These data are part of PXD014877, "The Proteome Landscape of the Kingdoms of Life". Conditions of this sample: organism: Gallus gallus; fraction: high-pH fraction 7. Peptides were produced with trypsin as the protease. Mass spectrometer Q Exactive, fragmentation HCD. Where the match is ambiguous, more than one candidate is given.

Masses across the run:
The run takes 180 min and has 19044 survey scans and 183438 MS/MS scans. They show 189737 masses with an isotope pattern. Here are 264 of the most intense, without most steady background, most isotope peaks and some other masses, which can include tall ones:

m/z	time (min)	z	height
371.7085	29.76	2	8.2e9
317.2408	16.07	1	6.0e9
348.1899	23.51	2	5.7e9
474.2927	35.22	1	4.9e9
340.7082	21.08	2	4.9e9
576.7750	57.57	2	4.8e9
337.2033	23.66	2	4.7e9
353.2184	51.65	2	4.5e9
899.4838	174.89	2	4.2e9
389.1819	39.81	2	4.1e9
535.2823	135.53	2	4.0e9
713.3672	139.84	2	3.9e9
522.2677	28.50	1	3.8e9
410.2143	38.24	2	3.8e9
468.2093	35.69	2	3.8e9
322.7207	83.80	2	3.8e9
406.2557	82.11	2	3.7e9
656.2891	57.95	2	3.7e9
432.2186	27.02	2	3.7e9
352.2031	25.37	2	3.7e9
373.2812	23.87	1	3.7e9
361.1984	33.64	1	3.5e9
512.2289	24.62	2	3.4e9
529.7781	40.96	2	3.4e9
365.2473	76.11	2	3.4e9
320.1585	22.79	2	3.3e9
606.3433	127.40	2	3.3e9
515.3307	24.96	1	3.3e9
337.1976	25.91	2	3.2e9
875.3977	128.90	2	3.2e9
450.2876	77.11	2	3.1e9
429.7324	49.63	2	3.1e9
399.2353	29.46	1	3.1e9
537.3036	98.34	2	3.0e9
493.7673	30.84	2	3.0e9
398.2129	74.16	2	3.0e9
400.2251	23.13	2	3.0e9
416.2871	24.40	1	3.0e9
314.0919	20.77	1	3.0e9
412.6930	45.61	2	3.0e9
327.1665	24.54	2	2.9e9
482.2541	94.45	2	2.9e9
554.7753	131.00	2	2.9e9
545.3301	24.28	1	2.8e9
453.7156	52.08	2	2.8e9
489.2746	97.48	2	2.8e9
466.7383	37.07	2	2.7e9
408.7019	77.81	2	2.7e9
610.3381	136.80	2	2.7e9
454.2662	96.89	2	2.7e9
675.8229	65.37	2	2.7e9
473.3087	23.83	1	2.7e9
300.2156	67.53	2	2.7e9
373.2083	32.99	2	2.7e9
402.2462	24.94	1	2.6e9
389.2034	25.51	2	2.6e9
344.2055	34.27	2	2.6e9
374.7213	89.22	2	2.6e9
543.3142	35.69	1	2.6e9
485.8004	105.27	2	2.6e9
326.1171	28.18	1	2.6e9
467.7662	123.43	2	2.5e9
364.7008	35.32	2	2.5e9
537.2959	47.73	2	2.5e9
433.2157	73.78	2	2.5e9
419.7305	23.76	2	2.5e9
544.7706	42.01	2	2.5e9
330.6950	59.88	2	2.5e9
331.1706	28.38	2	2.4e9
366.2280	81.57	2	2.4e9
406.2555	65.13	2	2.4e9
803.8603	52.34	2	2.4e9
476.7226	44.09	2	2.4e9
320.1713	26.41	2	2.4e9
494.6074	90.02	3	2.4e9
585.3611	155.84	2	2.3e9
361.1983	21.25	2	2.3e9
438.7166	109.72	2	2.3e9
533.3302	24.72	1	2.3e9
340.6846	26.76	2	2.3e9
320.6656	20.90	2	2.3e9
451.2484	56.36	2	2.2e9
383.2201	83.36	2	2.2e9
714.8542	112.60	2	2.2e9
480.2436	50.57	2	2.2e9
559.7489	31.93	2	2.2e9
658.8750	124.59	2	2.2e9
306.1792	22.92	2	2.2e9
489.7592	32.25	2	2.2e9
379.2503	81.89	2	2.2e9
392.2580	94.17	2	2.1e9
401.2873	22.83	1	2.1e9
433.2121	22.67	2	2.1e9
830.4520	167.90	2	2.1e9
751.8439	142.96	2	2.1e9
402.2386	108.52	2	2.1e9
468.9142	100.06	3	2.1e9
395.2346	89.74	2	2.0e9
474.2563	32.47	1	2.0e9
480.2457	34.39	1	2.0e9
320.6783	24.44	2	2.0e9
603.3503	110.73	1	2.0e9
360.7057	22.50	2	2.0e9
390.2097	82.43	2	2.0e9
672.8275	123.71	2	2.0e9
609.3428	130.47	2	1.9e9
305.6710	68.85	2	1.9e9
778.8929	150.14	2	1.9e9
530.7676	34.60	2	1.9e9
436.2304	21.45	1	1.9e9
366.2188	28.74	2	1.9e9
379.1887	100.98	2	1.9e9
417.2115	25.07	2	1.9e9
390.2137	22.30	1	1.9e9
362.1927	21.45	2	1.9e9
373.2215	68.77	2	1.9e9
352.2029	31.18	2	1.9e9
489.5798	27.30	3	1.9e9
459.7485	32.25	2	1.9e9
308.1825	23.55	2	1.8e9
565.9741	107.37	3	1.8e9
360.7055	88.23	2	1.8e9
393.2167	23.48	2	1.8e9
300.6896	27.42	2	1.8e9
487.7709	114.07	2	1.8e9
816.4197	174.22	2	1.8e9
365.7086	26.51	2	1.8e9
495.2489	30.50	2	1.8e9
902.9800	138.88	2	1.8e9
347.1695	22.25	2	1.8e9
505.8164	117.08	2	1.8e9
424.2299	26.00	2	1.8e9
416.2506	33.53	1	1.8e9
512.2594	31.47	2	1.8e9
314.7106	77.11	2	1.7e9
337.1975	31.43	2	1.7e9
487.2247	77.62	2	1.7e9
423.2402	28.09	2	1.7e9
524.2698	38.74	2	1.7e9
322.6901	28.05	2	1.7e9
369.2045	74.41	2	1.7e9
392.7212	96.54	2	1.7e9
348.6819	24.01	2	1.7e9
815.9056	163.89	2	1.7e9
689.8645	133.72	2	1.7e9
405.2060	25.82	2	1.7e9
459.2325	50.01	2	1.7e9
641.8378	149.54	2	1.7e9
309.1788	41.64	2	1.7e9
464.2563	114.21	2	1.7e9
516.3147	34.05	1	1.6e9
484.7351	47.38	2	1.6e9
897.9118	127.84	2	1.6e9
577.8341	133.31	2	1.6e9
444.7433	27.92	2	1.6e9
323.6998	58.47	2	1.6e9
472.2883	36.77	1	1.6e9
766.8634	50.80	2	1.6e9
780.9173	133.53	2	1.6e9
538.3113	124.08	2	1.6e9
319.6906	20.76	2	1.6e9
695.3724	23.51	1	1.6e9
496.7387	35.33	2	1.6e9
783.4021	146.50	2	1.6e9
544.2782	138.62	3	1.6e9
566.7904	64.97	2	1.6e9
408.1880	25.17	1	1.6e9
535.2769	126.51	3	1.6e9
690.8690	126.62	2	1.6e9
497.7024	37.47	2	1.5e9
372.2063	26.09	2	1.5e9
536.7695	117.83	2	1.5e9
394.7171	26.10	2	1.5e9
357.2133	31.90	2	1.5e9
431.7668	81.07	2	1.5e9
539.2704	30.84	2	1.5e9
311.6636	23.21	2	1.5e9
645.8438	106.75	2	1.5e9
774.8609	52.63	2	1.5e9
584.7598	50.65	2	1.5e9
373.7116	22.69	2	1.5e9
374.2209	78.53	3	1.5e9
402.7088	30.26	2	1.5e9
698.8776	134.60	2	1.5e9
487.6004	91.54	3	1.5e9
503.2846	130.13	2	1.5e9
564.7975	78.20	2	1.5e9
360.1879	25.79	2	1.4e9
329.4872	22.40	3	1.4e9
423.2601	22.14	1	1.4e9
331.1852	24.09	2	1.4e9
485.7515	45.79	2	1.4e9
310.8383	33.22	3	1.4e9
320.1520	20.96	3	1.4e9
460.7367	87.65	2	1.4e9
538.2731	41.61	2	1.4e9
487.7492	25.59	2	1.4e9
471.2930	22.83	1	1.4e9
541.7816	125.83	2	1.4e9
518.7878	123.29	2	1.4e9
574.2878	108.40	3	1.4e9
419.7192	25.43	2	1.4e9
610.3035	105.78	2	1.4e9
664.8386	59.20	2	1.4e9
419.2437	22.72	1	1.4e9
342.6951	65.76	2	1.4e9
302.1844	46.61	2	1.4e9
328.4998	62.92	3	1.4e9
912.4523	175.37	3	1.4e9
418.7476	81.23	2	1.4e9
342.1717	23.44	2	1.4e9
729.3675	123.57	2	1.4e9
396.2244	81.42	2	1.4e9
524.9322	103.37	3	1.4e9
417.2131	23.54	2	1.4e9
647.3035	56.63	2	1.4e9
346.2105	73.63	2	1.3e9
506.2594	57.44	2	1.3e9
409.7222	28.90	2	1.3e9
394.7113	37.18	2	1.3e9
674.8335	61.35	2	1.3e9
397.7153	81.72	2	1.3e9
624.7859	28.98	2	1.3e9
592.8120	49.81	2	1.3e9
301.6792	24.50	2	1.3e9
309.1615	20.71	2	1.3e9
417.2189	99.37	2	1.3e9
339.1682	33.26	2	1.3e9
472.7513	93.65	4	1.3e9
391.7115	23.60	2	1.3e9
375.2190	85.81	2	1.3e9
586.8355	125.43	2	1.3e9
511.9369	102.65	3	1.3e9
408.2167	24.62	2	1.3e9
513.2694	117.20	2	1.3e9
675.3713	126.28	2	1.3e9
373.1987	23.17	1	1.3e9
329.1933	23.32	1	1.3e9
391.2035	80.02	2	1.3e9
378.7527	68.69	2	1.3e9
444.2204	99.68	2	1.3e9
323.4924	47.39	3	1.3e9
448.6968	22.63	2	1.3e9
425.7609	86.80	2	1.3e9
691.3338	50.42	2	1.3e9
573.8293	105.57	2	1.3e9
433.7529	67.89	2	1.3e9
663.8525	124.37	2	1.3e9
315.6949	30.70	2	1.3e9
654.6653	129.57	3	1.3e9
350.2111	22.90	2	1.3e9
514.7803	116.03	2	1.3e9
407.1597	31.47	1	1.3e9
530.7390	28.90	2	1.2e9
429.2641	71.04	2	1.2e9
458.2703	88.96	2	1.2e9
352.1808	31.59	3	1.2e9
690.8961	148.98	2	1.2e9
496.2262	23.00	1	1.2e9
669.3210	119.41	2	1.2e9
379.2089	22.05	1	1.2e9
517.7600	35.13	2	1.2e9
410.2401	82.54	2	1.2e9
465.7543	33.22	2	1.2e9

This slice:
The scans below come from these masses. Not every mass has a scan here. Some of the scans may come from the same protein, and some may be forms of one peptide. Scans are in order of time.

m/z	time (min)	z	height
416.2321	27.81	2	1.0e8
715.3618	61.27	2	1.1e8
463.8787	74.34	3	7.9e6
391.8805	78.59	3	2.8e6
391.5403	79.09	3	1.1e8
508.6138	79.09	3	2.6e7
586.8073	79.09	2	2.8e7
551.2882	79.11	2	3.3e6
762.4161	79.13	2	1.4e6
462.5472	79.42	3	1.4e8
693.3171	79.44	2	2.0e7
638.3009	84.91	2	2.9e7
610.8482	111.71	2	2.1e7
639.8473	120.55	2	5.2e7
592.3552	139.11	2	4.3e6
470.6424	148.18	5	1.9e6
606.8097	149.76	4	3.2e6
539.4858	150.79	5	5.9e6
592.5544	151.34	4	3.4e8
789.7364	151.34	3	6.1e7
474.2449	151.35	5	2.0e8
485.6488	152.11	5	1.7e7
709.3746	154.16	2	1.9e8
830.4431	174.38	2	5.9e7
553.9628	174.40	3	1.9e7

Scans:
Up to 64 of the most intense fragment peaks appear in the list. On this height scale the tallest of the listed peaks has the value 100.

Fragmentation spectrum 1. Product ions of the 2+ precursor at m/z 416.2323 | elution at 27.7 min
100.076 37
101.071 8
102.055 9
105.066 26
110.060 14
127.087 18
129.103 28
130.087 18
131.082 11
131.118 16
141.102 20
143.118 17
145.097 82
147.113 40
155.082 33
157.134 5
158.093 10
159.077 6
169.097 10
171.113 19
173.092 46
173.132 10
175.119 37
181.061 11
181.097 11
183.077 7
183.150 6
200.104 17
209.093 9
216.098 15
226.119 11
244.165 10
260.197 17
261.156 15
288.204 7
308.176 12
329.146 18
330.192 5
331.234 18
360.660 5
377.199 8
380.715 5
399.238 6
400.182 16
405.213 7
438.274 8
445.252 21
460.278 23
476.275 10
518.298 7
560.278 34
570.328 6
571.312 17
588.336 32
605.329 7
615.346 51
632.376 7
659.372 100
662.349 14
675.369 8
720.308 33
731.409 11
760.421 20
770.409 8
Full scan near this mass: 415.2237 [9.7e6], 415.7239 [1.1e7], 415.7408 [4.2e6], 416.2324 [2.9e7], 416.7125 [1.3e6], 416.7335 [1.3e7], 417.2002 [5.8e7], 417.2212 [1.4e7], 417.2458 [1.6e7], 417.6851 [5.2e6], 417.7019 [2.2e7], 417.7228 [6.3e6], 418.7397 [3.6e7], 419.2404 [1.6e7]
Peak identities:
- y1+ +K, 147.11
- y2+ +L, 260.20
- y3+ +A, 331.23
- y4+ +E, 460.28
- y5+ +Q, 588.34
- y6+ +A, 659.37
- y6++, 330.19
- y7+ +T, 760.42
- y7++, 380.72
- b2+ +AT, 173.09
- y1-H2O+, 129.10
- y1-NH3+, 130.09
- y5-H2O+, 570.33
- y5-NH3+, 571.31
- b2-H2O+, 155.08
- b3-H2O+, 226.12
- a2+, 145.10
- internal AQ, 200.10
- internal AQE, 329.15
- internal AQEA, 400.18
- imm(Q), 101.07
- imm(E), 102.06
Possible identities:
  ATAQEALK [firm]

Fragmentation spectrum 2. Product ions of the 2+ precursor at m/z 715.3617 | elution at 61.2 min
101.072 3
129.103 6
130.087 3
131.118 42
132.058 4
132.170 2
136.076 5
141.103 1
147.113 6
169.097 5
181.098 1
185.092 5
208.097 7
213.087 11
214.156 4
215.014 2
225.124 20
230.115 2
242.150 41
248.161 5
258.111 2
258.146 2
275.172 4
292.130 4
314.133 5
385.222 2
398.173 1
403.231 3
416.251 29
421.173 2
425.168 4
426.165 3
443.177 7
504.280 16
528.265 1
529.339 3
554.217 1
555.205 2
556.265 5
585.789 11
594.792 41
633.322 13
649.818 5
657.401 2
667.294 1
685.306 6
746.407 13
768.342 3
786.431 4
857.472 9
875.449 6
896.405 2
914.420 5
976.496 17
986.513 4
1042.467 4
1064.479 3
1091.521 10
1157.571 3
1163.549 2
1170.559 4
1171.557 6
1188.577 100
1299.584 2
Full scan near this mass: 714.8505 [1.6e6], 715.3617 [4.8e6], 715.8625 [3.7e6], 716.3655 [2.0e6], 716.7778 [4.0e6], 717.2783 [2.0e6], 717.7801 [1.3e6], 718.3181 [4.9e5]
Peak identities:
- y1+ +K, 147.11
- y2+ +Q, 275.17
- y3+ +Q, 403.23
- y4+ +T, 504.28
- y5+ +E, 633.32
- y6+ +L, 746.41
- y7+ +E, 875.45
- y8+ +T, 976.50
- y9+ +D, 1091.52
- y10+ +P, 1188.58
- y10++, 594.79
- b2+ +LQ, 242.15
- y1-H2O+, 129.10
- y1-NH3+, 130.09
- y2-NH3+, 258.15
- y3-H2O+, 385.22
- y10-H2O+, 1170.56
- y10-NH3+, 1171.56
- y10-H2O++, 585.79
- y11-H2O++, 649.82
- b2-NH3+, 225.12
- b6-NH3+, 667.29
- a2+, 214.16
- internal PD-CO, 185.09
- internal PD, 213.09
- internal TQ, 230.12
- internal PDT, 314.13
- internal PDTE, 443.18
- internal PDTEL, 556.27
- internal PDTELE, 685.31
- imm(Q), 101.07
Possible identities:
  LQPDTELETQQK [firm]
Probably co-isolated: GDVGNEAEQIPATK, 2+, precursor 714.85. Ions: y2+ 248.16, y4+ 416.25, y5+ 529.34, y8+ 857.47, y9+ 986.51

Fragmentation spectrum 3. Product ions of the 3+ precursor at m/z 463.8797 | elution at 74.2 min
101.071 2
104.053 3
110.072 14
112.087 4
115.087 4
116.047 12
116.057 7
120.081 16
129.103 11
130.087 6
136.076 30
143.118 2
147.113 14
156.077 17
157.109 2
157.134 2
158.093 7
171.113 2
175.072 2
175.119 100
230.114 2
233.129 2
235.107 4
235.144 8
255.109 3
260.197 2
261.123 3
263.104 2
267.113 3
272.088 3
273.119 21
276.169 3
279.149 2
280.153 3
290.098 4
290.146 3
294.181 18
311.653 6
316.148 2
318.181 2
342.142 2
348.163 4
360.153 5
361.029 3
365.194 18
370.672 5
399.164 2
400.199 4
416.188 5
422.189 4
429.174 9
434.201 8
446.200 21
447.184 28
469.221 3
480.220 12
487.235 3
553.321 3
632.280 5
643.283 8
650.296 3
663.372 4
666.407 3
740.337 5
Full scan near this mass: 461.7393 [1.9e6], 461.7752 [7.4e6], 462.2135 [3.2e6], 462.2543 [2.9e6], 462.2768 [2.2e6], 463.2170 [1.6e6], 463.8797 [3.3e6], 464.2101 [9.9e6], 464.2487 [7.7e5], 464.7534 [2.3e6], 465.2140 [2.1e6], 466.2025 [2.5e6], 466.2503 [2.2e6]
Peak identities:
- y1+ +R, 175.12
- y2+ +W(kyn), 365.19
- y3+ +D, 480.22
- y4+ +Y, 643.28
- y5+ +P, 740.34
- y5++, 370.67
- b3+ +YVH, 400.20
- b4+ +S, 487.24
- b5+ +Y, 650.30
- y1-H2O+, 157.11
- y1-NH3+, 158.09
- y2-NH3+, 348.16
- b4-H2O+, 469.22
- b5-H2O+, 632.28
- a2+, 235.14
- internal YP-CO, 233.13
- internal YP, 261.12
- imm(H), 110.07
- imm(R-NH3), 112.09
- imm(Y), 136.08
Possible identities:
  YVHSYPYDW(kyn)R [good]

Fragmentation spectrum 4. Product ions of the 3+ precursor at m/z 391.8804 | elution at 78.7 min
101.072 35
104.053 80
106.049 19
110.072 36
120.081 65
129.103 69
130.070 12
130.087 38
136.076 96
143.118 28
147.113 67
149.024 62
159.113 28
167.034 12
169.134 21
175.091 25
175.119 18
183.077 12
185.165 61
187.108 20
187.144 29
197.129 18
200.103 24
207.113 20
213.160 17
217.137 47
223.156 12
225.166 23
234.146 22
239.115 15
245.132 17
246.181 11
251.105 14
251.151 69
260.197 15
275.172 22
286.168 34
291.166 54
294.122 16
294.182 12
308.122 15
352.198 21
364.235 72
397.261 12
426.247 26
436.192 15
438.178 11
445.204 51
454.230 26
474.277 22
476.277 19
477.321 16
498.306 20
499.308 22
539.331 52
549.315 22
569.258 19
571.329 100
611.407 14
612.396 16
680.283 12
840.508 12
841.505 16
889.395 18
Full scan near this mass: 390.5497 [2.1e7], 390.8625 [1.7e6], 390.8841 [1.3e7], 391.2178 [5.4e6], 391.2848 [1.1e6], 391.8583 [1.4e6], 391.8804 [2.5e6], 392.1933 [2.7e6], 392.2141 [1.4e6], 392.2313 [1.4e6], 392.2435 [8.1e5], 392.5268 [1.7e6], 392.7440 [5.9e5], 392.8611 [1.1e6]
Peak identities:
- y1+ +K, 147.11
- y2+ +S, 234.15
- y3+ +G, 291.17
- y4+ +Y, 454.23
- y5+ +D, 569.26
- b2+ +LH, 251.15
- b3+ +L, 364.24
- b4+ +L, 477.32
- y1-H2O+, 129.10
- y1-NH3+, 130.09
- y6-NH3+, 680.28
- a2+, 223.16
- internal YGS, 308.12
- imm(Q), 101.07
- imm(H), 110.07
- imm(Y), 136.08
Possible identities:
  LHLLQDYGSK [firm]

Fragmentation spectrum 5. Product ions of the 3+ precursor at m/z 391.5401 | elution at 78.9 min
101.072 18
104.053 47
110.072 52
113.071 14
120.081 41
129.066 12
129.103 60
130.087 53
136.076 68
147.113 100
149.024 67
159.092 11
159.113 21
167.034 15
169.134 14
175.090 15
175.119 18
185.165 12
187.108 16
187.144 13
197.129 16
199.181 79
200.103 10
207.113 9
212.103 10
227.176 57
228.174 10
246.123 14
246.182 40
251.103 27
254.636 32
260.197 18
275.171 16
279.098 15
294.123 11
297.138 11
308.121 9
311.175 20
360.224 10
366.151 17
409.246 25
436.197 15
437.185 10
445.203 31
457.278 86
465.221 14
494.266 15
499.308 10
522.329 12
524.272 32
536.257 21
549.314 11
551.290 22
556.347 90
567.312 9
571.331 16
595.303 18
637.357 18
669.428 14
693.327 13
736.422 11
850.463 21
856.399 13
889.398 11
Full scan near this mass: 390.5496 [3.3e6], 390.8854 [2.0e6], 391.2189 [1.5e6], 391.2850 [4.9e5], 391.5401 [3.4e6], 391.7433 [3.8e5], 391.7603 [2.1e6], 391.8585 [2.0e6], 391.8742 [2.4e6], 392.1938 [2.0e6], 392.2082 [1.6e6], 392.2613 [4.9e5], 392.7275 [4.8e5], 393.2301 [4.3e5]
Peak identities:
- y1+ +K, 147.11
- y2+ +V, 246.18
- y3+ +Y, 409.25
- y4+ +D, 524.27
- y5+ +L, 637.36
- y6+ +V, 736.42
- y7+ +N, 850.46
- y8++ +H, 494.27
- y10++ +GG, 551.29
- b2+ +AG, 129.07
- b5+ +GHN, 437.19
- b6+ +V, 536.26
- y1-H2O+, 129.10
- y1-NH3+, 130.09
- a2+, 101.07
- internal GGHN, 366.15
- imm(H), 110.07
- imm(Y), 136.08
Possible identities:
  AGGHNVLDYVK [firm]

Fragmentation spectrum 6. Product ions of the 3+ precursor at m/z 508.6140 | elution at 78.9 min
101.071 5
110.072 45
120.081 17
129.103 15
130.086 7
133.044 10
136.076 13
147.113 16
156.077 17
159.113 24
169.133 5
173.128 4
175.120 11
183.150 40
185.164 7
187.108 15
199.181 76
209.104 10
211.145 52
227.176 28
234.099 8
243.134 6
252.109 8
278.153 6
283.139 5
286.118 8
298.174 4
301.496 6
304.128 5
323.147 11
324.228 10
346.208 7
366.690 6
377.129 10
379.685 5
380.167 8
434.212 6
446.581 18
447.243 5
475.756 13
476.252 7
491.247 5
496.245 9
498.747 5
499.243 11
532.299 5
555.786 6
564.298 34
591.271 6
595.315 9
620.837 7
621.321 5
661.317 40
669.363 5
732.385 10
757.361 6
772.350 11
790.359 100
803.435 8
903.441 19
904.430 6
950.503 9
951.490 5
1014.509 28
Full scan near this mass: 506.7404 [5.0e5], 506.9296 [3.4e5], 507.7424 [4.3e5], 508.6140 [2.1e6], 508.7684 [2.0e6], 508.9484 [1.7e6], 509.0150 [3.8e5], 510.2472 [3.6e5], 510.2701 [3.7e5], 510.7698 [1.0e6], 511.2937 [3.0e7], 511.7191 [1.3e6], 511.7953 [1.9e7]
Peak identities:
- y1+ +K, 147.11
- y4+ +TM(ox)T, 496.25
- y5+ +V, 595.32
- y6+ +H, 732.39
- y6++, 366.69
- y9+ +PAN, 1014.51
- y10++ +L, 564.30
- y11++ +L, 620.84
- y12++ +P, 669.36
- y12+++, 446.58
- b2+ +VS, 187.11
- y1-H2O+, 129.10
- y1-NH3+, 130.09
- y9-CH4SO+, 950.50
- y9-H2O++, 498.75
- y9-NH3++, 499.24
- y10-CH4SO++, 532.30
- y10-NH3++, 555.79
- a2+, 159.11
- internal PAN, 283.14
- internal SPL, 298.17
- internal ANH, 323.15
- internal PLL, 324.23
- imm(H), 110.07
Possible identities:
  VSPLLPANHVTM(ox)TK [firm]

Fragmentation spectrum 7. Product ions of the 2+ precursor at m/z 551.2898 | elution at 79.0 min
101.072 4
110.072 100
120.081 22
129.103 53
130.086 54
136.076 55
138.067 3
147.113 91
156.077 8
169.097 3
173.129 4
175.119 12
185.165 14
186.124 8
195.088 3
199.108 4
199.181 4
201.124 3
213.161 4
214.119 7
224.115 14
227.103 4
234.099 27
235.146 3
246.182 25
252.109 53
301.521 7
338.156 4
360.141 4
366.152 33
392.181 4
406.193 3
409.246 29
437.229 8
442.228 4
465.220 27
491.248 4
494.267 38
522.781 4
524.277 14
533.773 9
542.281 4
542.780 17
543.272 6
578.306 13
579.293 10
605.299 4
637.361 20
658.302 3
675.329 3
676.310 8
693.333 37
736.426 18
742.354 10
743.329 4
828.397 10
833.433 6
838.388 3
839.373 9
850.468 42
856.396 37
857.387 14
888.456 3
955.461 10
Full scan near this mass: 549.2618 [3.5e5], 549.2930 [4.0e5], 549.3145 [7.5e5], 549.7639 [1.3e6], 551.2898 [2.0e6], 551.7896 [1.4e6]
Against scan 5, this peptide measures about 71.03 Da lighter. The two peak together, so the shorter may have broken off the longer in the ion source. Recurring here: scan 5's y1+, y2+, y3+, y4+, y5+, y6+, y7+ and y8++. Shifted by that mass: scan 5's b5+ to 366.15 (b4+ here), b6+ to 465.22 (b5+ here).
Peak identities:
- y1+ +K, 147.11
- y2+ +V, 246.18
- y3+ +Y, 409.25
- y4+ +D, 524.28
- y5+ +L, 637.36
- y6+ +V, 736.43
- y7+ +N, 850.47
- y8++ +H, 494.27
- y9++ +G, 522.78
- b3+ +GGH, 252.11
- b4+ +N, 366.15
- b5+ +V, 465.22
- b6+ +L, 578.31
- b7+ +D, 693.33
- b8+ +Y, 856.40
- b9+ +V, 955.46
- y1-H2O+, 129.10
- y1-NH3+, 130.09
- b3-H2O+, 234.10
- b7-NH3+, 676.31
- b8-H2O+, 838.39
- b8-NH3+, 839.37
- a3+, 224.12
- a4+, 338.16
- a5+, 437.23
- a8+, 828.40
- precursor-H2O++, 542.28
- precursor-NH3++, 542.78
- internal VL-CO, 185.17
- internal NV-CO, 186.12
- internal GH, 195.09
- internal VL, 213.16
- internal NV, 214.12
- internal LDY, 392.18
- internal NVLD, 442.23
- internal VLDY, 491.25
- imm(H), 110.07
- imm(Y), 136.08
Possible identities:
  GGHNVLDYVK [firm]

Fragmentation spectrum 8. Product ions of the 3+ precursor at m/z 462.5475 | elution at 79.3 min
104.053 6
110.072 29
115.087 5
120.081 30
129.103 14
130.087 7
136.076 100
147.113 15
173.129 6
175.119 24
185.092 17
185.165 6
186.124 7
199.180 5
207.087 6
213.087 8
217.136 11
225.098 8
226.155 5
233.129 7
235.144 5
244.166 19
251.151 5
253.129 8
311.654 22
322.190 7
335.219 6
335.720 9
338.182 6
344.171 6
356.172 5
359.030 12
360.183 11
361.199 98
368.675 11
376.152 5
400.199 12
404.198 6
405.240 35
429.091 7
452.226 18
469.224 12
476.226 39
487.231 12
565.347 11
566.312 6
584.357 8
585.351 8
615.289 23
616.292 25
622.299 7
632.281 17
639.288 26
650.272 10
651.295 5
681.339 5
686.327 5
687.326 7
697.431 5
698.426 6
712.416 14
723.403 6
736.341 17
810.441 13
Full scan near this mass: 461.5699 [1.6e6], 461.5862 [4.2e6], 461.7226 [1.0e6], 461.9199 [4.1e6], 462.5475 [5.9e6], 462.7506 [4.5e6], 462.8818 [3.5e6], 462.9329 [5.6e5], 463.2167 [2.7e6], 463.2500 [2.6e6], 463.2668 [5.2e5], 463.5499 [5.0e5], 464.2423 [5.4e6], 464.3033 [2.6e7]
Against scan 3, the neutral mass is about 4.00 Da lighter. The peaks in common include scan 3's b3+, b4+ and y1+. Shifted by that mass, divided by the ion's charge: scan 3's y2+ to 361.20, y3+ to 476.23, y4+ to 639.29, y5+ to 736.34, y5++ to 368.68.
Peak identities:
- y1+ +R, 175.12
- y2+ +W, 361.20
- y3+ +D, 476.23
- y4+ +Y, 639.29
- y5+ +P, 736.34
- y5++, 368.68
- b3+ +YVH, 400.20
- b4+ +S, 487.23
- y2-NH3+, 344.17
- b4-H2O+, 469.22
- b5-H2O+, 632.28
- a2+, 235.14
- internal HS-H2O, 207.09
- internal HS, 225.10
- internal PYD, 376.15
- imm(H), 110.07
- imm(Y), 136.08
Possible identities:
  YVHSYPYDWR [firm]

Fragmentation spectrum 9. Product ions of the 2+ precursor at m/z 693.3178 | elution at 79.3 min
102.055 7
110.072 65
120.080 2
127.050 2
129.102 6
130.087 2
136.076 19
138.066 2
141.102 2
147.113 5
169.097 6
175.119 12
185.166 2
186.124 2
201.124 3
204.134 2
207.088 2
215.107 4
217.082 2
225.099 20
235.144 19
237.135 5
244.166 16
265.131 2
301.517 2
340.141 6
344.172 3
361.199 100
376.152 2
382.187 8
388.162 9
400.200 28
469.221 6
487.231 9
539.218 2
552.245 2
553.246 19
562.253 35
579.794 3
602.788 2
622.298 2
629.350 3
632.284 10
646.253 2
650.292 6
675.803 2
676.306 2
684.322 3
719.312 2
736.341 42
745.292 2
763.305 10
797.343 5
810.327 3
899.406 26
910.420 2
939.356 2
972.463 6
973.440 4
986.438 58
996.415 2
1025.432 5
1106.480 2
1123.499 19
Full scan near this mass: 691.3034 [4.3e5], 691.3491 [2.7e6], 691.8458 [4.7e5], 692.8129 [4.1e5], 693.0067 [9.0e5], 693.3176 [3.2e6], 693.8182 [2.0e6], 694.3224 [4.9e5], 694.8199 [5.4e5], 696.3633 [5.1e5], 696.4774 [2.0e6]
Same neutral mass as scan 8, at another charge and at about the same time. Shared peaks include that scan's b3+, b4+, y1+, y2+ and y5+.
Peak identities:
- y1+ +R, 175.12
- y2+ +W, 361.20
- y5+ +PYD, 736.34
- y6+ +Y, 899.41
- y7+ +S, 986.44
- y8+ +H, 1123.50
- y8++, 562.25
- b3+ +YVH, 400.20
- b4+ +S, 487.23
- b5+ +Y, 650.29
- b7+ +PY, 910.42
- b8+ +D, 1025.43
- y2-NH3+, 344.17
- y5-NH3+, 719.31
- y8-NH3+, 1106.48
- y8-H2O++, 553.25
- y9-H2O++, 602.79
- b3-H2O+, 382.19
- b4-H2O+, 469.22
- b5-H2O+, 632.28
- a2+, 235.14
- a5+, 622.30
- internal HS-H2O, 207.09
- internal HS, 225.10
- internal VH, 237.14
- internal PYD, 376.15
- internal HSY, 388.16
- internal YPYD, 539.22
- imm(H), 110.07
- imm(Y), 136.08
Possible identities:
  YVHSYPYDWR [firm]

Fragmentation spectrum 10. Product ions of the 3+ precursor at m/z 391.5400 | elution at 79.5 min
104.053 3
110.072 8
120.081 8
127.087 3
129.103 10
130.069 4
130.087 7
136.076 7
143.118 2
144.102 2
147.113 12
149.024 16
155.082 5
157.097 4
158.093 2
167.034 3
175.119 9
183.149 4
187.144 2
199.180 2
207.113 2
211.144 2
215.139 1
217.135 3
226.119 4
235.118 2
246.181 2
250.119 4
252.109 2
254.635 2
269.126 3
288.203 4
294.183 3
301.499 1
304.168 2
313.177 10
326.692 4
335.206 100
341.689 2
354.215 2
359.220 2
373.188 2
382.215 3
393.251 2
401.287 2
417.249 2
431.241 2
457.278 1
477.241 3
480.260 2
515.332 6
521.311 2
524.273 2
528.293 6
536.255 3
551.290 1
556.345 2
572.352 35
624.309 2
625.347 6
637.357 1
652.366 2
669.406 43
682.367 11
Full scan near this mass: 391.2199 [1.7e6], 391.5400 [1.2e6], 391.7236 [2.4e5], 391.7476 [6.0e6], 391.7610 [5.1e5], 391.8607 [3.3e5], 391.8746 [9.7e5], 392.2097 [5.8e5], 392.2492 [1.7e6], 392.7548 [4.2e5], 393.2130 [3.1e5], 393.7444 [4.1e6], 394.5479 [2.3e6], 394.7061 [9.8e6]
Same precursor as scan 5. Shared peaks include scan 5's b6+, y1+, y2+, y4+, y5+ and y10++.
Peak identities:
- y1+ +K, 147.11
- y2+ +V, 246.18
- y4+ +DY, 524.27
- y5+ +L, 637.36
- y10++, 551.29
- b6+, 536.26
- y1-H2O+, 129.10
- y1-NH3+, 130.09
- a3+, 158.09
- imm(H), 110.07
- imm(Y), 136.08
Possible identities:
  AGGHNVLDYVK [good]

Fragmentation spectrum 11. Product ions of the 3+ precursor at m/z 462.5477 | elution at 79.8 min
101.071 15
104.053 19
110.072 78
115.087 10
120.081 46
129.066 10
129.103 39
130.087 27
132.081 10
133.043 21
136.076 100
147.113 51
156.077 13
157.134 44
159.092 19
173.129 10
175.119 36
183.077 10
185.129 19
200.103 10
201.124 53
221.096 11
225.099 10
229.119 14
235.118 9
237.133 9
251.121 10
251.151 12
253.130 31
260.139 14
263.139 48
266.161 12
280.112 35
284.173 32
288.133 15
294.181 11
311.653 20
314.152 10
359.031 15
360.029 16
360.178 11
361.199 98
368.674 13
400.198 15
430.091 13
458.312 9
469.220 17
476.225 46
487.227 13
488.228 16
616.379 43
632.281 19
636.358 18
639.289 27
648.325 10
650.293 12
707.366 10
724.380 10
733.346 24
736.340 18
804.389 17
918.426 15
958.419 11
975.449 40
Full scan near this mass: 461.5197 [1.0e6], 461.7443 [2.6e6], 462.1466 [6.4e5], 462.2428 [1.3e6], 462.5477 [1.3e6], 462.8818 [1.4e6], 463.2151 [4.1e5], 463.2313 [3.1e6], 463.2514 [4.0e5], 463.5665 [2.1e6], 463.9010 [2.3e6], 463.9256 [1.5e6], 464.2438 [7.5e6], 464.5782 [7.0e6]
The same neutral mass as scan 9, in a different charge state and at about the same time. Shared peaks include that scan's b3+, b4+, b5+, y1+, y2+ and y5+.
Peak identities:
- y1+ +R, 175.12
- y2+ +W, 361.20
- y3+ +D, 476.23
- y4+ +Y, 639.29
- y5+ +P, 736.34
- y5++, 368.67
- b2+ +YV, 263.14
- b3+ +H, 400.20
- b4+ +S, 487.23
- b5+ +Y, 650.29
- b4-H2O+, 469.22
- b5-H2O+, 632.28
- imm(H), 110.07
- imm(Y), 136.08
- imm(W), 159.09
Possible identities:
  YVHSYPYDWR [firm]

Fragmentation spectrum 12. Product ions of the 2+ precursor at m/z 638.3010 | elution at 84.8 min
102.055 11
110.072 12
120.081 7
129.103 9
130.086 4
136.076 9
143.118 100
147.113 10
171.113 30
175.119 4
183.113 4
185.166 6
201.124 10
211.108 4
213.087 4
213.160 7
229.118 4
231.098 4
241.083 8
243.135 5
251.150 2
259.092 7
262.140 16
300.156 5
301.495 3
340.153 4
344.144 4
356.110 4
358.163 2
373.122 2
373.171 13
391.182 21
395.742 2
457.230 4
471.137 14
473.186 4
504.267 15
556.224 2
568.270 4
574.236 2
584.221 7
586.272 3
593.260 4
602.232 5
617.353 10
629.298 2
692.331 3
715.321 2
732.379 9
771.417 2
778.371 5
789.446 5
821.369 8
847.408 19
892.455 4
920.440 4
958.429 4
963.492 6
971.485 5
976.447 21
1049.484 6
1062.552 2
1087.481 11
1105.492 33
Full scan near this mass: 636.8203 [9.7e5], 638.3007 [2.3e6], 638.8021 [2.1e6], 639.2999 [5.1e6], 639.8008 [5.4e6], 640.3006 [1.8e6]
Peak identities:
- y1+ +K, 147.11
- y2+ +D, 262.14
- y3+ +E, 391.18
- y4+ +I, 504.27
- y5+ +L, 617.35
- y6+ +D, 732.38
- y7+ +D, 847.41
- y8+ +E, 976.45
- y9+ +E, 1105.49
- b2+ +GI, 171.11
- b3+ +E, 300.16
- y1-H2O+, 129.10
- y1-NH3+, 130.09
- y3-H2O+, 373.17
- y8-H2O+, 958.43
- y9-H2O+, 1087.48
- a2+, 143.12
- precursor-H2O++, 629.30
- internal DL-CO, 201.12
- internal DL, 229.12
- internal EE-CO, 231.10
- internal EE-H2O, 241.08
- internal IE, 243.14
- internal EE, 259.09
- internal IED-H2O, 340.15
- internal DDL, 344.14
- internal IED, 358.16
- internal DDLI, 457.23
- internal EDDL, 473.19
- imm(E), 102.06
Possible identities:
  GIEEDDLIEDK [firm]

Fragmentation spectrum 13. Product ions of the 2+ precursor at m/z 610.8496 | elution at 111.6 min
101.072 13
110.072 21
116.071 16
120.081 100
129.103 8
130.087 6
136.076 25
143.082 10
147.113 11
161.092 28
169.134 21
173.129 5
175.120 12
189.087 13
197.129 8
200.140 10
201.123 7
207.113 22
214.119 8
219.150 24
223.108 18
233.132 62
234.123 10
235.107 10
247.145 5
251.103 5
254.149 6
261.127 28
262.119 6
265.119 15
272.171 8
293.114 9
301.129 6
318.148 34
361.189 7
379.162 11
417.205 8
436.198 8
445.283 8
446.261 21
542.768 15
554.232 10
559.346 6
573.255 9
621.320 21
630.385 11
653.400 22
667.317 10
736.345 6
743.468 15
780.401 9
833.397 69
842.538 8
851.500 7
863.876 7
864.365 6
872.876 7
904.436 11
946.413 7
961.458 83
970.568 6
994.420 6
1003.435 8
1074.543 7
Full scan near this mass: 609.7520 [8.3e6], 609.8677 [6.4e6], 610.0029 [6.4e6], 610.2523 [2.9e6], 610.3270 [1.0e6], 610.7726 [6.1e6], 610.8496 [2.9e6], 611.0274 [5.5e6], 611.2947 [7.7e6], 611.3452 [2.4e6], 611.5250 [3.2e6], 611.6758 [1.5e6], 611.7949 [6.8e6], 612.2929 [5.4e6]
Peak identities:
- y1+ +K, 147.11
- y4+ +PTT, 446.26
- y5+ +L, 559.35
- y6+ +A, 630.39
- y7+ +I, 743.47
- y8+ +V, 842.54
- b2+ +SY, 251.10
- b3+ +Q, 379.16
- y1-H2O+, 129.10
- y1-NH3+, 130.09
- a2+, 223.11
- imm(Q), 101.07
- imm(Y), 136.08
Possible identities:
  SYQVIALPTTK [good]

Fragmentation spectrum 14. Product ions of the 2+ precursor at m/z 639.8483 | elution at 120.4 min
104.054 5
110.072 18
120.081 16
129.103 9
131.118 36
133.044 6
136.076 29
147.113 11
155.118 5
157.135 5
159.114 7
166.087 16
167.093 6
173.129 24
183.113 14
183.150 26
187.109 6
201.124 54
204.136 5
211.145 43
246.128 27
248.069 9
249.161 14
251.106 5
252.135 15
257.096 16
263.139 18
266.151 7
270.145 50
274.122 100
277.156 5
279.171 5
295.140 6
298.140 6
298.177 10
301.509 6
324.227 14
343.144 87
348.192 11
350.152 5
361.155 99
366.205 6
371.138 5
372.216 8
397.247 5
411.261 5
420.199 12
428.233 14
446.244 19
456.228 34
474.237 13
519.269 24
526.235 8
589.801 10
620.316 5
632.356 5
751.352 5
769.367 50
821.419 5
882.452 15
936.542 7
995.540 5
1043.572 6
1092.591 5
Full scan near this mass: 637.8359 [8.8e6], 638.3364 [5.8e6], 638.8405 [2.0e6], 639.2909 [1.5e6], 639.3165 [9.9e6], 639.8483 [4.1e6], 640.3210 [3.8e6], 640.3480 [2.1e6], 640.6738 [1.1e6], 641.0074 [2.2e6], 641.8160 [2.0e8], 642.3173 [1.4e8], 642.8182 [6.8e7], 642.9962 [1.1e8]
Relative to scan 6, the neutral mass is about 245.14 Da lighter. Shared peaks include scan 6's b2+. Shifted by that mass: scan 6's y4+ to 251.11 (y2+ here), y9+ to 769.37 (y7+ here).
Peak identities:
- y2+ +TM, 251.11
- y7+, 769.37
- y8+ +L, 882.45
- y9+ +L, 995.54
- y10+ +P, 1092.59
- b2+ +VS, 187.11
- b4+ +PL, 397.25
- y7-H2O+, 751.35
- b3-H2O+, 266.15
- a2+, 159.11
- imm(M), 104.05
- imm(H), 110.07
Possible identities:
  VSPLLPANHVTM [good]

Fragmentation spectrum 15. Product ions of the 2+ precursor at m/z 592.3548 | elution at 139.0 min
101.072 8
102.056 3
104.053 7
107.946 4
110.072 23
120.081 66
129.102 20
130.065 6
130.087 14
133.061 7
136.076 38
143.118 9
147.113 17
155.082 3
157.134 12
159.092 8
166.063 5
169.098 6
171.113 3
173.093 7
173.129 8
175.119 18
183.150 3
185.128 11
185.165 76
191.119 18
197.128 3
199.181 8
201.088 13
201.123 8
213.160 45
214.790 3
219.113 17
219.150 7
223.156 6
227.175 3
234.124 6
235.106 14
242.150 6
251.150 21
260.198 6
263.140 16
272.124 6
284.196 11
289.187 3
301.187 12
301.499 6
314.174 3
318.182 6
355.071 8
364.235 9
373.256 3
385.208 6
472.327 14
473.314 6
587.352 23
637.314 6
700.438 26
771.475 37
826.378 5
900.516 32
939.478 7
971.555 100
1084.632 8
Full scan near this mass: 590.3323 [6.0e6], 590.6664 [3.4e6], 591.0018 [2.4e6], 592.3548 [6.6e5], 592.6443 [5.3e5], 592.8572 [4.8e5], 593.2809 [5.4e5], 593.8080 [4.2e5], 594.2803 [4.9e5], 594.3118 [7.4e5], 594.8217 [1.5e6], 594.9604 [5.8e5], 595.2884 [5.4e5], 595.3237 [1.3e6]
Peak identities:
- y1+ +R, 175.12
- y3+ +VV, 373.26
- y4+ +V, 472.33
- y5+ +D, 587.35
- y6+ +L, 700.44
- y7+ +A, 771.48
- y8+ +E, 900.52
- y9+ +A, 971.56
- y10+ +L, 1084.63
- b2+ +VL, 213.16
- b3+ +A, 284.20
- a2+, 185.17
- internal LA-CO, 157.13
- internal AE-CO, 173.09
- internal LA, 185.13
- internal AE, 201.09
- internal AEA, 272.12
- internal LAE, 314.17
- internal LAEA, 385.21
- imm(E), 102.06
Possible identities:
  VLAEALDVVVR [firm]

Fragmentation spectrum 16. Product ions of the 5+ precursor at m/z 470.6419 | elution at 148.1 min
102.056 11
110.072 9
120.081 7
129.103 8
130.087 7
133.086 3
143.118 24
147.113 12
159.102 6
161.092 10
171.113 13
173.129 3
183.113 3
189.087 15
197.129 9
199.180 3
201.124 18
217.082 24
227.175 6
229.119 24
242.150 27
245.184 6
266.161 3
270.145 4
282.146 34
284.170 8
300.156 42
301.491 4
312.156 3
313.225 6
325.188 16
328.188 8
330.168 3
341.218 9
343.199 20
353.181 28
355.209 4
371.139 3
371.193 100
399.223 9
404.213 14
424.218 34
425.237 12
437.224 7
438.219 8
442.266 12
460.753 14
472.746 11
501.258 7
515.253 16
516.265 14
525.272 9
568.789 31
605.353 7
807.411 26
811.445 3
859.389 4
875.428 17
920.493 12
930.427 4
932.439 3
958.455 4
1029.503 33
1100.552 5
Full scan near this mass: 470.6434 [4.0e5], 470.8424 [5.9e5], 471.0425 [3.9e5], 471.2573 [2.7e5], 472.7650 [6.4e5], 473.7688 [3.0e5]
Peak identities:
- y1+ +K, 147.11
- y2+ +H, 284.17
- y3+ +A, 355.21
- y5+ +LH, 605.35
- y7+ +SD, 807.41
- y7++, 404.21
- y8+ +L, 920.49
- y8++, 460.75
- y9++ +E, 525.27
- y10++ +S, 568.79
- b2+ +AV, 171.11
- b3+ +E, 300.16
- b8+, 875.43
- b8++, 438.22
- b10+ +PG, 1029.50
- b10++, 515.25
- b11+ +A, 1100.55
- y1-H2O+, 129.10
- y1-NH3+, 130.09
- y2-H2O+, 266.16
- y9-H2O++, 516.27
- b3-H2O+, 282.15
- a2+, 143.12
- internal LS-CO, 173.13
- internal LS-H2O, 183.11
- internal SE-CO, 189.09
- internal LS, 201.12
- internal SE, 217.08
- internal VE, 229.12
- internal GAL, 242.15
- internal LSE-H2O, 312.16
- internal LSE, 330.17
- imm(E), 102.06
- imm(H), 110.07
Possible identities:
  AVEHLD(-h2o)DLPGALSELSDLHAHK [tentative]
  AVEHLDD(-h2o)LPGALSELSDLHAHK [tentative]
  AVE(-h2o)HLDDLPGALSELSDLHAHK [speculative]
Positional isomers that this scan does not fully resolve.

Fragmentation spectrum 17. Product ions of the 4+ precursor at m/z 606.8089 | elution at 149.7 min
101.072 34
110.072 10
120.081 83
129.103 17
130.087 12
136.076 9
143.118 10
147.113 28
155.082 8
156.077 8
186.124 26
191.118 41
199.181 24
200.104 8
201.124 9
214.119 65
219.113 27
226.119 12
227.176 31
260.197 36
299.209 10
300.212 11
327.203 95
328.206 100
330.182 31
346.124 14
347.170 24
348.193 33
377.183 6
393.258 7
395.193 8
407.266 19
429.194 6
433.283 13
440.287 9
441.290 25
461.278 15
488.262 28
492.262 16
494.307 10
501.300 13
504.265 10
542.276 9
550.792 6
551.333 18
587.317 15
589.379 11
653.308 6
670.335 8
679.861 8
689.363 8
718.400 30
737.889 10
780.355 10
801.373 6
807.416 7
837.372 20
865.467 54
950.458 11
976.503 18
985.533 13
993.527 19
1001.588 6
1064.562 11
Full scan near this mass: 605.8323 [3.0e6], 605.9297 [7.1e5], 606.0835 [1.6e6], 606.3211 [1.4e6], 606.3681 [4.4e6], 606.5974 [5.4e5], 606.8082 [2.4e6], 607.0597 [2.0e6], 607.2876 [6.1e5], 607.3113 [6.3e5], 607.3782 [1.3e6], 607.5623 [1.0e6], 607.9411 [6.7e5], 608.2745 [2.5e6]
Peak identities:
- y1+ +K, 147.11
- y4+ +HAH, 492.26
- y7+ +SDL, 807.42
- y13++, 689.36
- y14++ +P, 737.89
- b7+, 837.37
- b8+ +L, 950.46
- y1-H2O+, 129.10
- y1-NH3+, 130.09
- a2+, 143.12
- imm(H), 110.07
Possible identities:
  AVEH(cam)LDDLPGALSELSDLHAHK [speculative]
  AVE(cam)HLDDLPGALSELSDLHAHK [speculative]
Positional isomers that this scan does not fully resolve.

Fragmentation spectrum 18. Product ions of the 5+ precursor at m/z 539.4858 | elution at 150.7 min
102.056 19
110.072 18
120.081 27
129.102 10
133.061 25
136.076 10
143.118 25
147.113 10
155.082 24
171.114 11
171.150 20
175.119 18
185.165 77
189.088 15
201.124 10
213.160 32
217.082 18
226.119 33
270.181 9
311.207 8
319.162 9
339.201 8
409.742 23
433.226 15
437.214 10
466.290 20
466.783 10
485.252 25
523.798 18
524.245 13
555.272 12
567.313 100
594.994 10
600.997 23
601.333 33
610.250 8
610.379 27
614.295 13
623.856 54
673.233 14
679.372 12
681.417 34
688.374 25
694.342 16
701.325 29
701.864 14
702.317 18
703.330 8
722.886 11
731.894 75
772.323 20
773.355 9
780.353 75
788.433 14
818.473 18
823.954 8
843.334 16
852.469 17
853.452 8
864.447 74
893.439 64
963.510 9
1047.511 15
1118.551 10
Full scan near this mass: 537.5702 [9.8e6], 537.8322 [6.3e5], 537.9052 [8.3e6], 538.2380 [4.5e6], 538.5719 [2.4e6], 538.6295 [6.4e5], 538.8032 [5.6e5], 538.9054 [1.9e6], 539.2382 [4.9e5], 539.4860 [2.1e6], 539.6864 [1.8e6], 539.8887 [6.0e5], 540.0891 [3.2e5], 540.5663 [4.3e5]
Peak identities:
- y1+ +R, 175.12
- y4+ +HK(cam)L, 610.38
- y5+ +A, 681.42
- y6+ +H, 818.47
- y6++, 409.74
- y8++ +DL, 523.80
- y9++ +S, 567.31
- y10++ +L, 623.86
- y11++ +E, 688.37
- y12++ +S, 731.89
- y13++ +L, 788.43
- y14++ +A, 823.95
- y15++ +G, 852.47
- y16+++ +P, 601.00
- b2+ +AV, 171.11
- b4+ +EH, 437.21
- b7+ +LDD, 780.35
- b8+ +L, 893.44
- b10+ +PG, 1047.51
- b11+ +A, 1118.55
- y11-H2O++, 679.37
- y12-H2O++, 722.89
- a2+, 143.12
- internal PG, 155.08
- internal SE-CO, 189.09
- internal LS, 201.12
- internal SE, 217.08
- internal PGA, 226.12
- internal LPGA, 339.20
- imm(E), 102.06
- imm(H), 110.07
- y16+++ isotope, 601.33
Possible identities:
  AVEHLDDLPGALSELSDLHAHK(cam)LR [tentative]
  AVEHLDDLPGALSELSDLHAH(cam)KLR [speculative]
Positional isomers that this scan does not fully resolve.

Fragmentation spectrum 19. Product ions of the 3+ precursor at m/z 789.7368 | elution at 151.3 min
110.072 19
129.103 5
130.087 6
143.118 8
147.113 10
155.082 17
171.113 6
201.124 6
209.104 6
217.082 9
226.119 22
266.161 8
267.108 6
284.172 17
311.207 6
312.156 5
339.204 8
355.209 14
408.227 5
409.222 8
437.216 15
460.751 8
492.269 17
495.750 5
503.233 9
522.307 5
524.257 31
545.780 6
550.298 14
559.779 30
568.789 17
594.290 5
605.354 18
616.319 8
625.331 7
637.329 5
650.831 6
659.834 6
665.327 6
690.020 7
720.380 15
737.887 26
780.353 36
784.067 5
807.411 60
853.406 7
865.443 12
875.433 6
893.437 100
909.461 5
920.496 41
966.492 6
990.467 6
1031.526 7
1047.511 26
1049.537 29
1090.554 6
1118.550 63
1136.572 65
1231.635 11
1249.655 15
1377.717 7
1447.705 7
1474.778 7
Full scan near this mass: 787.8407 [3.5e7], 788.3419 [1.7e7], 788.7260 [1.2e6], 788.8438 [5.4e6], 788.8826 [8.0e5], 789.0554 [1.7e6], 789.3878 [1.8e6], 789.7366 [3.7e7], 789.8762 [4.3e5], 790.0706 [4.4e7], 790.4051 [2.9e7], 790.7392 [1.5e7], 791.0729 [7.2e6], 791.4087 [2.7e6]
Peak identities:
- y1+ +K, 147.11
- y2+ +H, 284.17
- y3+ +A, 355.21
- y4+ +H, 492.27
- y5+ +L, 605.35
- y6+ +D, 720.38
- y7+ +S, 807.41
- y8+ +L, 920.50
- y8++, 460.75
- y9+ +E, 1049.54
- y10+ +S, 1136.57
- y10++, 568.79
- y11+ +L, 1249.66
- y11++, 625.33
- y13+ +GA, 1377.72
- y14+ +P, 1474.78
- y14++, 737.89
- y17++ +DDL, 909.46
- y19+++ +HL, 690.02
- b2+ +AV, 171.11
- b4+ +EH, 437.22
- b5+ +L, 550.30
- b6+ +D, 665.33
- b7+ +D, 780.35
- b8+ +L, 893.44
- b9++ +P, 495.75
- b10+ +G, 1047.51
- b10++, 524.26
- b11+ +A, 1118.55
- b11++, 559.78
- b12+ +L, 1231.64
- b12++, 616.32
- b13++ +S, 659.83
- b14+ +E, 1447.71
- y1-H2O+, 129.10
- y1-NH3+, 130.09
- y2-H2O+, 266.16
- y9-H2O+, 1031.53
- b8-H2O+, 875.43
- b13-H2O++, 650.83
- a2+, 143.12
- a4+, 409.22
- a5+, 522.31
- a6+, 637.33
- a8+, 865.44
- a11+, 1090.55
- precursor-NH3+++, 784.07
- internal PG, 155.08
- internal LS, 201.12
- internal HA, 209.10
- internal SE, 217.08
- internal PGA, 226.12
- internal EH, 267.11
- internal LPGA, 339.20
- imm(H), 110.07
Possible identities:
  AVEHLDDLPGALSELSDLHAHK [firm]

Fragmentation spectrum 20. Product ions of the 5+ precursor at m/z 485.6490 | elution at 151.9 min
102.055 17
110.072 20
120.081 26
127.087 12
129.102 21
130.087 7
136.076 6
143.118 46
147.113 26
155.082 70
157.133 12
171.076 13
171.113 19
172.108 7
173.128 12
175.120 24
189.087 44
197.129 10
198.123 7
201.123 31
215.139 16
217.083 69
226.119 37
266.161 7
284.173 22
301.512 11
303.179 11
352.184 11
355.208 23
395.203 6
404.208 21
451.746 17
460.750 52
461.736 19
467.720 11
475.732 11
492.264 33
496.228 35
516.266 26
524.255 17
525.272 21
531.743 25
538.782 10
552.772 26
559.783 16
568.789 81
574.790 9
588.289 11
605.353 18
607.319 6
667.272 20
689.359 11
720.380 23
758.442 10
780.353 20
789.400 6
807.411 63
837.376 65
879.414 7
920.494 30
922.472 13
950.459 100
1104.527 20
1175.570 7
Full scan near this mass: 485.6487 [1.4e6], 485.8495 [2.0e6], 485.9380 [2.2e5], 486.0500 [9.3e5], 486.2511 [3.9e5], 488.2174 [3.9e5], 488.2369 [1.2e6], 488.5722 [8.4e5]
Compared with scan 19, the neutral mass is about 57.02 Da heavier. The peaks in common include scan 19's y3+, y4+, y5+, y6+, y7+, y8+, y8++ and y10++. Shifted by that mass, divided by the ion's charge: that scan's b5+ to 607.32, b7+ to 837.38, b8+ to 950.46, b9++ to 524.26, b10+ to 1104.53.
Peak identities:
- y1+ +K, 147.11
- y2+ +H, 284.17
- y3+ +A, 355.21
- y4+ +H, 492.26
- y5+ +L, 605.35
- y5++, 303.18
- y6+ +D, 720.38
- y7+ +S, 807.41
- y7++, 404.21
- y8+ +L, 920.49
- y8++, 460.75
- y9++ +E, 525.27
- y10++ +S, 568.79
- y13++ +GAL, 689.36
- b2+ +AV, 171.11
- b5+ +EH(cam)L, 607.32
- b7+ +DD, 837.38
- b8+ +L, 950.46
- b8++, 475.73
- b9++ +P, 524.26
- b10+ +G, 1104.53
- b10++, 552.77
- b11+ +A, 1175.57
- b11++, 588.29
- y1-H2O+, 129.10
- y1-NH3+, 130.09
- y2-H2O+, 266.16
- y6-NH3++, 352.18
- y7-H2O+, 789.40
- y7-H2O++, 395.20
- y8-H2O++, 451.75
- y9-H2O++, 516.27
- y10-H2O++, 559.78
- a2+, 143.12
- internal PG-CO, 127.09
- internal PG, 155.08
- internal LS-CO, 173.13
- internal SE-CO, 189.09
- internal LS, 201.12
- internal SE, 217.08
- internal PGA, 226.12
- imm(E), 102.06
- imm(H), 110.07
Possible identities:
  AVEH(cam)LDDLPGALSELSDLHAHK [tentative]
  AVE(cam)HLDDLPGALSELSDLHAHK [speculative]
Positional isomers that this scan does not fully resolve.

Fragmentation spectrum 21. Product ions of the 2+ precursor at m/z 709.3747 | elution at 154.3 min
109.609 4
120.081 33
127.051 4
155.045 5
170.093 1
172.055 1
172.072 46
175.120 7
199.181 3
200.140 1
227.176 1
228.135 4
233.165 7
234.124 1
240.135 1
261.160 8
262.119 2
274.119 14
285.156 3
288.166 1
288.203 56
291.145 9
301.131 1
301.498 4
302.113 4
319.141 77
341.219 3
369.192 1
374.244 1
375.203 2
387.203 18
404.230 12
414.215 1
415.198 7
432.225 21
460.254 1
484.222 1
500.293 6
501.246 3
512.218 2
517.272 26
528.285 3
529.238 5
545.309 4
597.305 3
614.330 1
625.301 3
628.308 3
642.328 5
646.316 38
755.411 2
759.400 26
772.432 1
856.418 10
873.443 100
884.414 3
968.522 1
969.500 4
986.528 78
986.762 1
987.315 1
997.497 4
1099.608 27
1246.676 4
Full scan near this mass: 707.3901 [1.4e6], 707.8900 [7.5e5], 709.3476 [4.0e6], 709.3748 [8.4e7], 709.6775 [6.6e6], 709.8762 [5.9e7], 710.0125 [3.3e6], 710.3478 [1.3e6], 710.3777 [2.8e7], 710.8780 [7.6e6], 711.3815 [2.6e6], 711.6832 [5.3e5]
Peak identities:
- y1+ +R, 175.12
- y2+ +I, 288.20
- y4+ +GD, 460.25
- y5+ +G, 517.27
- y6+ +E, 646.32
- y7+ +L, 759.40
- y8+ +N, 873.44
- y9+ +I, 986.53
- y10+ +L, 1099.61
- y11+ +F, 1246.68
- b2+ +GN, 172.07
- b3+ +F, 319.14
- b4+ +L, 432.23
- b5+ +I, 545.31
- b7+ +NL, 772.43
- y6-H2O+, 628.31
- y8-NH3+, 856.42
- y9-H2O+, 968.52
- y9-NH3+, 969.50
- b2-NH3+, 155.05
- b3-H2O+, 301.13
- b3-NH3+, 302.11
- b4-H2O+, 414.22
- b4-NH3+, 415.20
- b5-NH3+, 528.29
- b6-NH3+, 642.33
- b7-NH3+, 755.41
- a3+, 291.15
- a4+, 404.23
- internal LI-CO, 199.18
- internal IN-CO, 200.14
- internal LI, 227.18
- internal IN, 228.14
- internal FL-CO, 233.17
- internal NF-CO, 234.12
- internal FL, 261.16
- internal NF, 262.12
- internal LIN, 341.22
- internal FLI, 374.24
- internal NFL, 375.20
- imm(F), 120.08
Possible identities:
  GNFLINLEGGDIR [firm]

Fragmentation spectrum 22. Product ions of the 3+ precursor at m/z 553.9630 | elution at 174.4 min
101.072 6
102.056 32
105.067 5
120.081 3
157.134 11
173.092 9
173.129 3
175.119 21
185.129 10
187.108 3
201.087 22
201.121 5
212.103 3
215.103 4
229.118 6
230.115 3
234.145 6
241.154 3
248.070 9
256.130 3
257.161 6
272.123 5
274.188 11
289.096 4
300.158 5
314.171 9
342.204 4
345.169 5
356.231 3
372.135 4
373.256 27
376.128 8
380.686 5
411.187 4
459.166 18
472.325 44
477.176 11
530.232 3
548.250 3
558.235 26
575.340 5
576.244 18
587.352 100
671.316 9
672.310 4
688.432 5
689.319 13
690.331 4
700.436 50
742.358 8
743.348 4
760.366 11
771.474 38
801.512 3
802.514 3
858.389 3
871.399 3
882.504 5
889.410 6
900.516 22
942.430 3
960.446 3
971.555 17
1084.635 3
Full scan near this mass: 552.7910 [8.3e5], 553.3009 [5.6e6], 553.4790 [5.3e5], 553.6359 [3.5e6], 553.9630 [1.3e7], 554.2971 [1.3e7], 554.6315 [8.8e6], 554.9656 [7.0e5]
Compared with scan 15, the neutral mass is about 476.17 Da heavier. Recurring here: that scan's y3+, y4+, y5+, y6+, y7+, y8+, y9+ and y10+. Shifted by that mass: that scan's b3+ to 760.37 (b7+ here).
Peak identities:
- y1+ +R, 175.12
- y2+ +V, 274.19
- y3+ +V, 373.26
- y4+ +V, 472.33
- y5+ +D, 587.35
- y6+ +L, 700.44
- y7+ +A, 771.47
- y8+ +E, 900.52
- y9+ +A, 971.56
- y10+ +L, 1084.64
- b2+ +SC(cam), 248.07
- b3+ +Q, 376.13
- b4+ +T, 477.18
- b5+ +V, 576.24
- b7+ +LA, 760.37
- b8+ +E, 889.41
- b9+ +A, 960.45
- y2-NH3+, 257.16
- y3-NH3+, 356.23
- y8-H2O+, 882.50
- b4-H2O+, 459.17
- b5-H2O+, 558.24
- b6-H2O+, 671.32
- b7-H2O+, 742.36
- b8-H2O+, 871.40
- b9-H2O+, 942.43
- a5+, 548.25
- internal LA-CO, 157.13
- internal AE-CO, 173.09
- internal LA, 185.13
- internal DV-CO, 187.11
- internal AE, 201.09
- internal QT-H2O, 212.10
- internal DV, 215.10
- internal LD, 229.12
- internal QT, 230.12
- internal AEA, 272.12
- internal C(cam)Q, 289.10
- internal ALD, 300.16
- internal LAE, 314.17
- imm(Q), 101.07
- imm(E), 102.06
Possible identities:
  SC(cam)QTVLAEALDVVVR [firm]

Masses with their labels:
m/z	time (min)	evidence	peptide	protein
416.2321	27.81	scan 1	ATAQEALK	IARS2
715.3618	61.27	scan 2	LQPDTELETQQK	IARS2
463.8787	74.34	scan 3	YVHSYPYDW(kyn)R	IARS2
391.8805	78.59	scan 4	LHLLQDYGSK	IARS2
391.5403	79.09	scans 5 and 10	AGGHNVLDYVK	IARS2
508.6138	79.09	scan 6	VSPLLPANHVTM(ox)TK	IARS2
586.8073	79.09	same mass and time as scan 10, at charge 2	AGGHNVLDYVK	IARS2
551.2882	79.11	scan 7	GGHNVLDYVK	IARS2
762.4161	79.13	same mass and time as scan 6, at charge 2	VSPLLPANHVTM(ox)TK	IARS2
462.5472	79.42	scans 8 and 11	YVHSYPYDWR	IARS2
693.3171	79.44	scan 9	YVHSYPYDWR	IARS2
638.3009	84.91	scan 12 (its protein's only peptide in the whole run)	GIEEDDLIEDK	SUPT3H (rests on one peptide)
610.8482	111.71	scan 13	SYQVIALPTTK	IARS2
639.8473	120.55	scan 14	VSPLLPANHVTM	IARS2
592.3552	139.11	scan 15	VLAEALDVVVR	IARS2
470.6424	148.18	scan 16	AVEHLD(-h2o)DLPGALSELSDLHAHK (site uncertain)	HBA (or a close relative)
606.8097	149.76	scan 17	AVEH(cam)LDDLPGALSELSDLHAHK (only a guess)	HBA (or a close relative), if the peptide is right
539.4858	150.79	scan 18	AVEHLDDLPGALSELSDLHAHK(cam)LR (only a guess)	HBA (or a close relative), if the peptide is right
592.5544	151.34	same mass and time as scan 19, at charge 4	AVEHLDDLPGALSELSDLHAHK	HBA (or a close relative)
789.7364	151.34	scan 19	AVEHLDDLPGALSELSDLHAHK	HBA (or a close relative)
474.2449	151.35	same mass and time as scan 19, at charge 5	AVEHLDDLPGALSELSDLHAHK	HBA (or a close relative)
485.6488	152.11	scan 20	AVEH(cam)LDDLPGALSELSDLHAHK (uncertain)	HBA (or a close relative), if the peptide is right
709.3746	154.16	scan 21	GNFLINLEGGDIR	IARS2
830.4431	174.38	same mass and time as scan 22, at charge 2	SC(cam)QTVLAEALDVVVR	IARS2
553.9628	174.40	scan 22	SC(cam)QTVLAEALDVVVR	IARS2

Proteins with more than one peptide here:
- Scans 1, 2, 3, 4, 5, 6, 7, 8, 9, 10, 11, 13, 14, 15, 21 and 22: 12 peptides of Isoleucine--tRNA ligase, mitochondrial (IARS2, Q5ZKA2). These scans cover residues 65-76, 358-371, 444-453, 475-482, 567-577, 745-754, 803-817, 943-955 and 959-969 of its 1000 residues.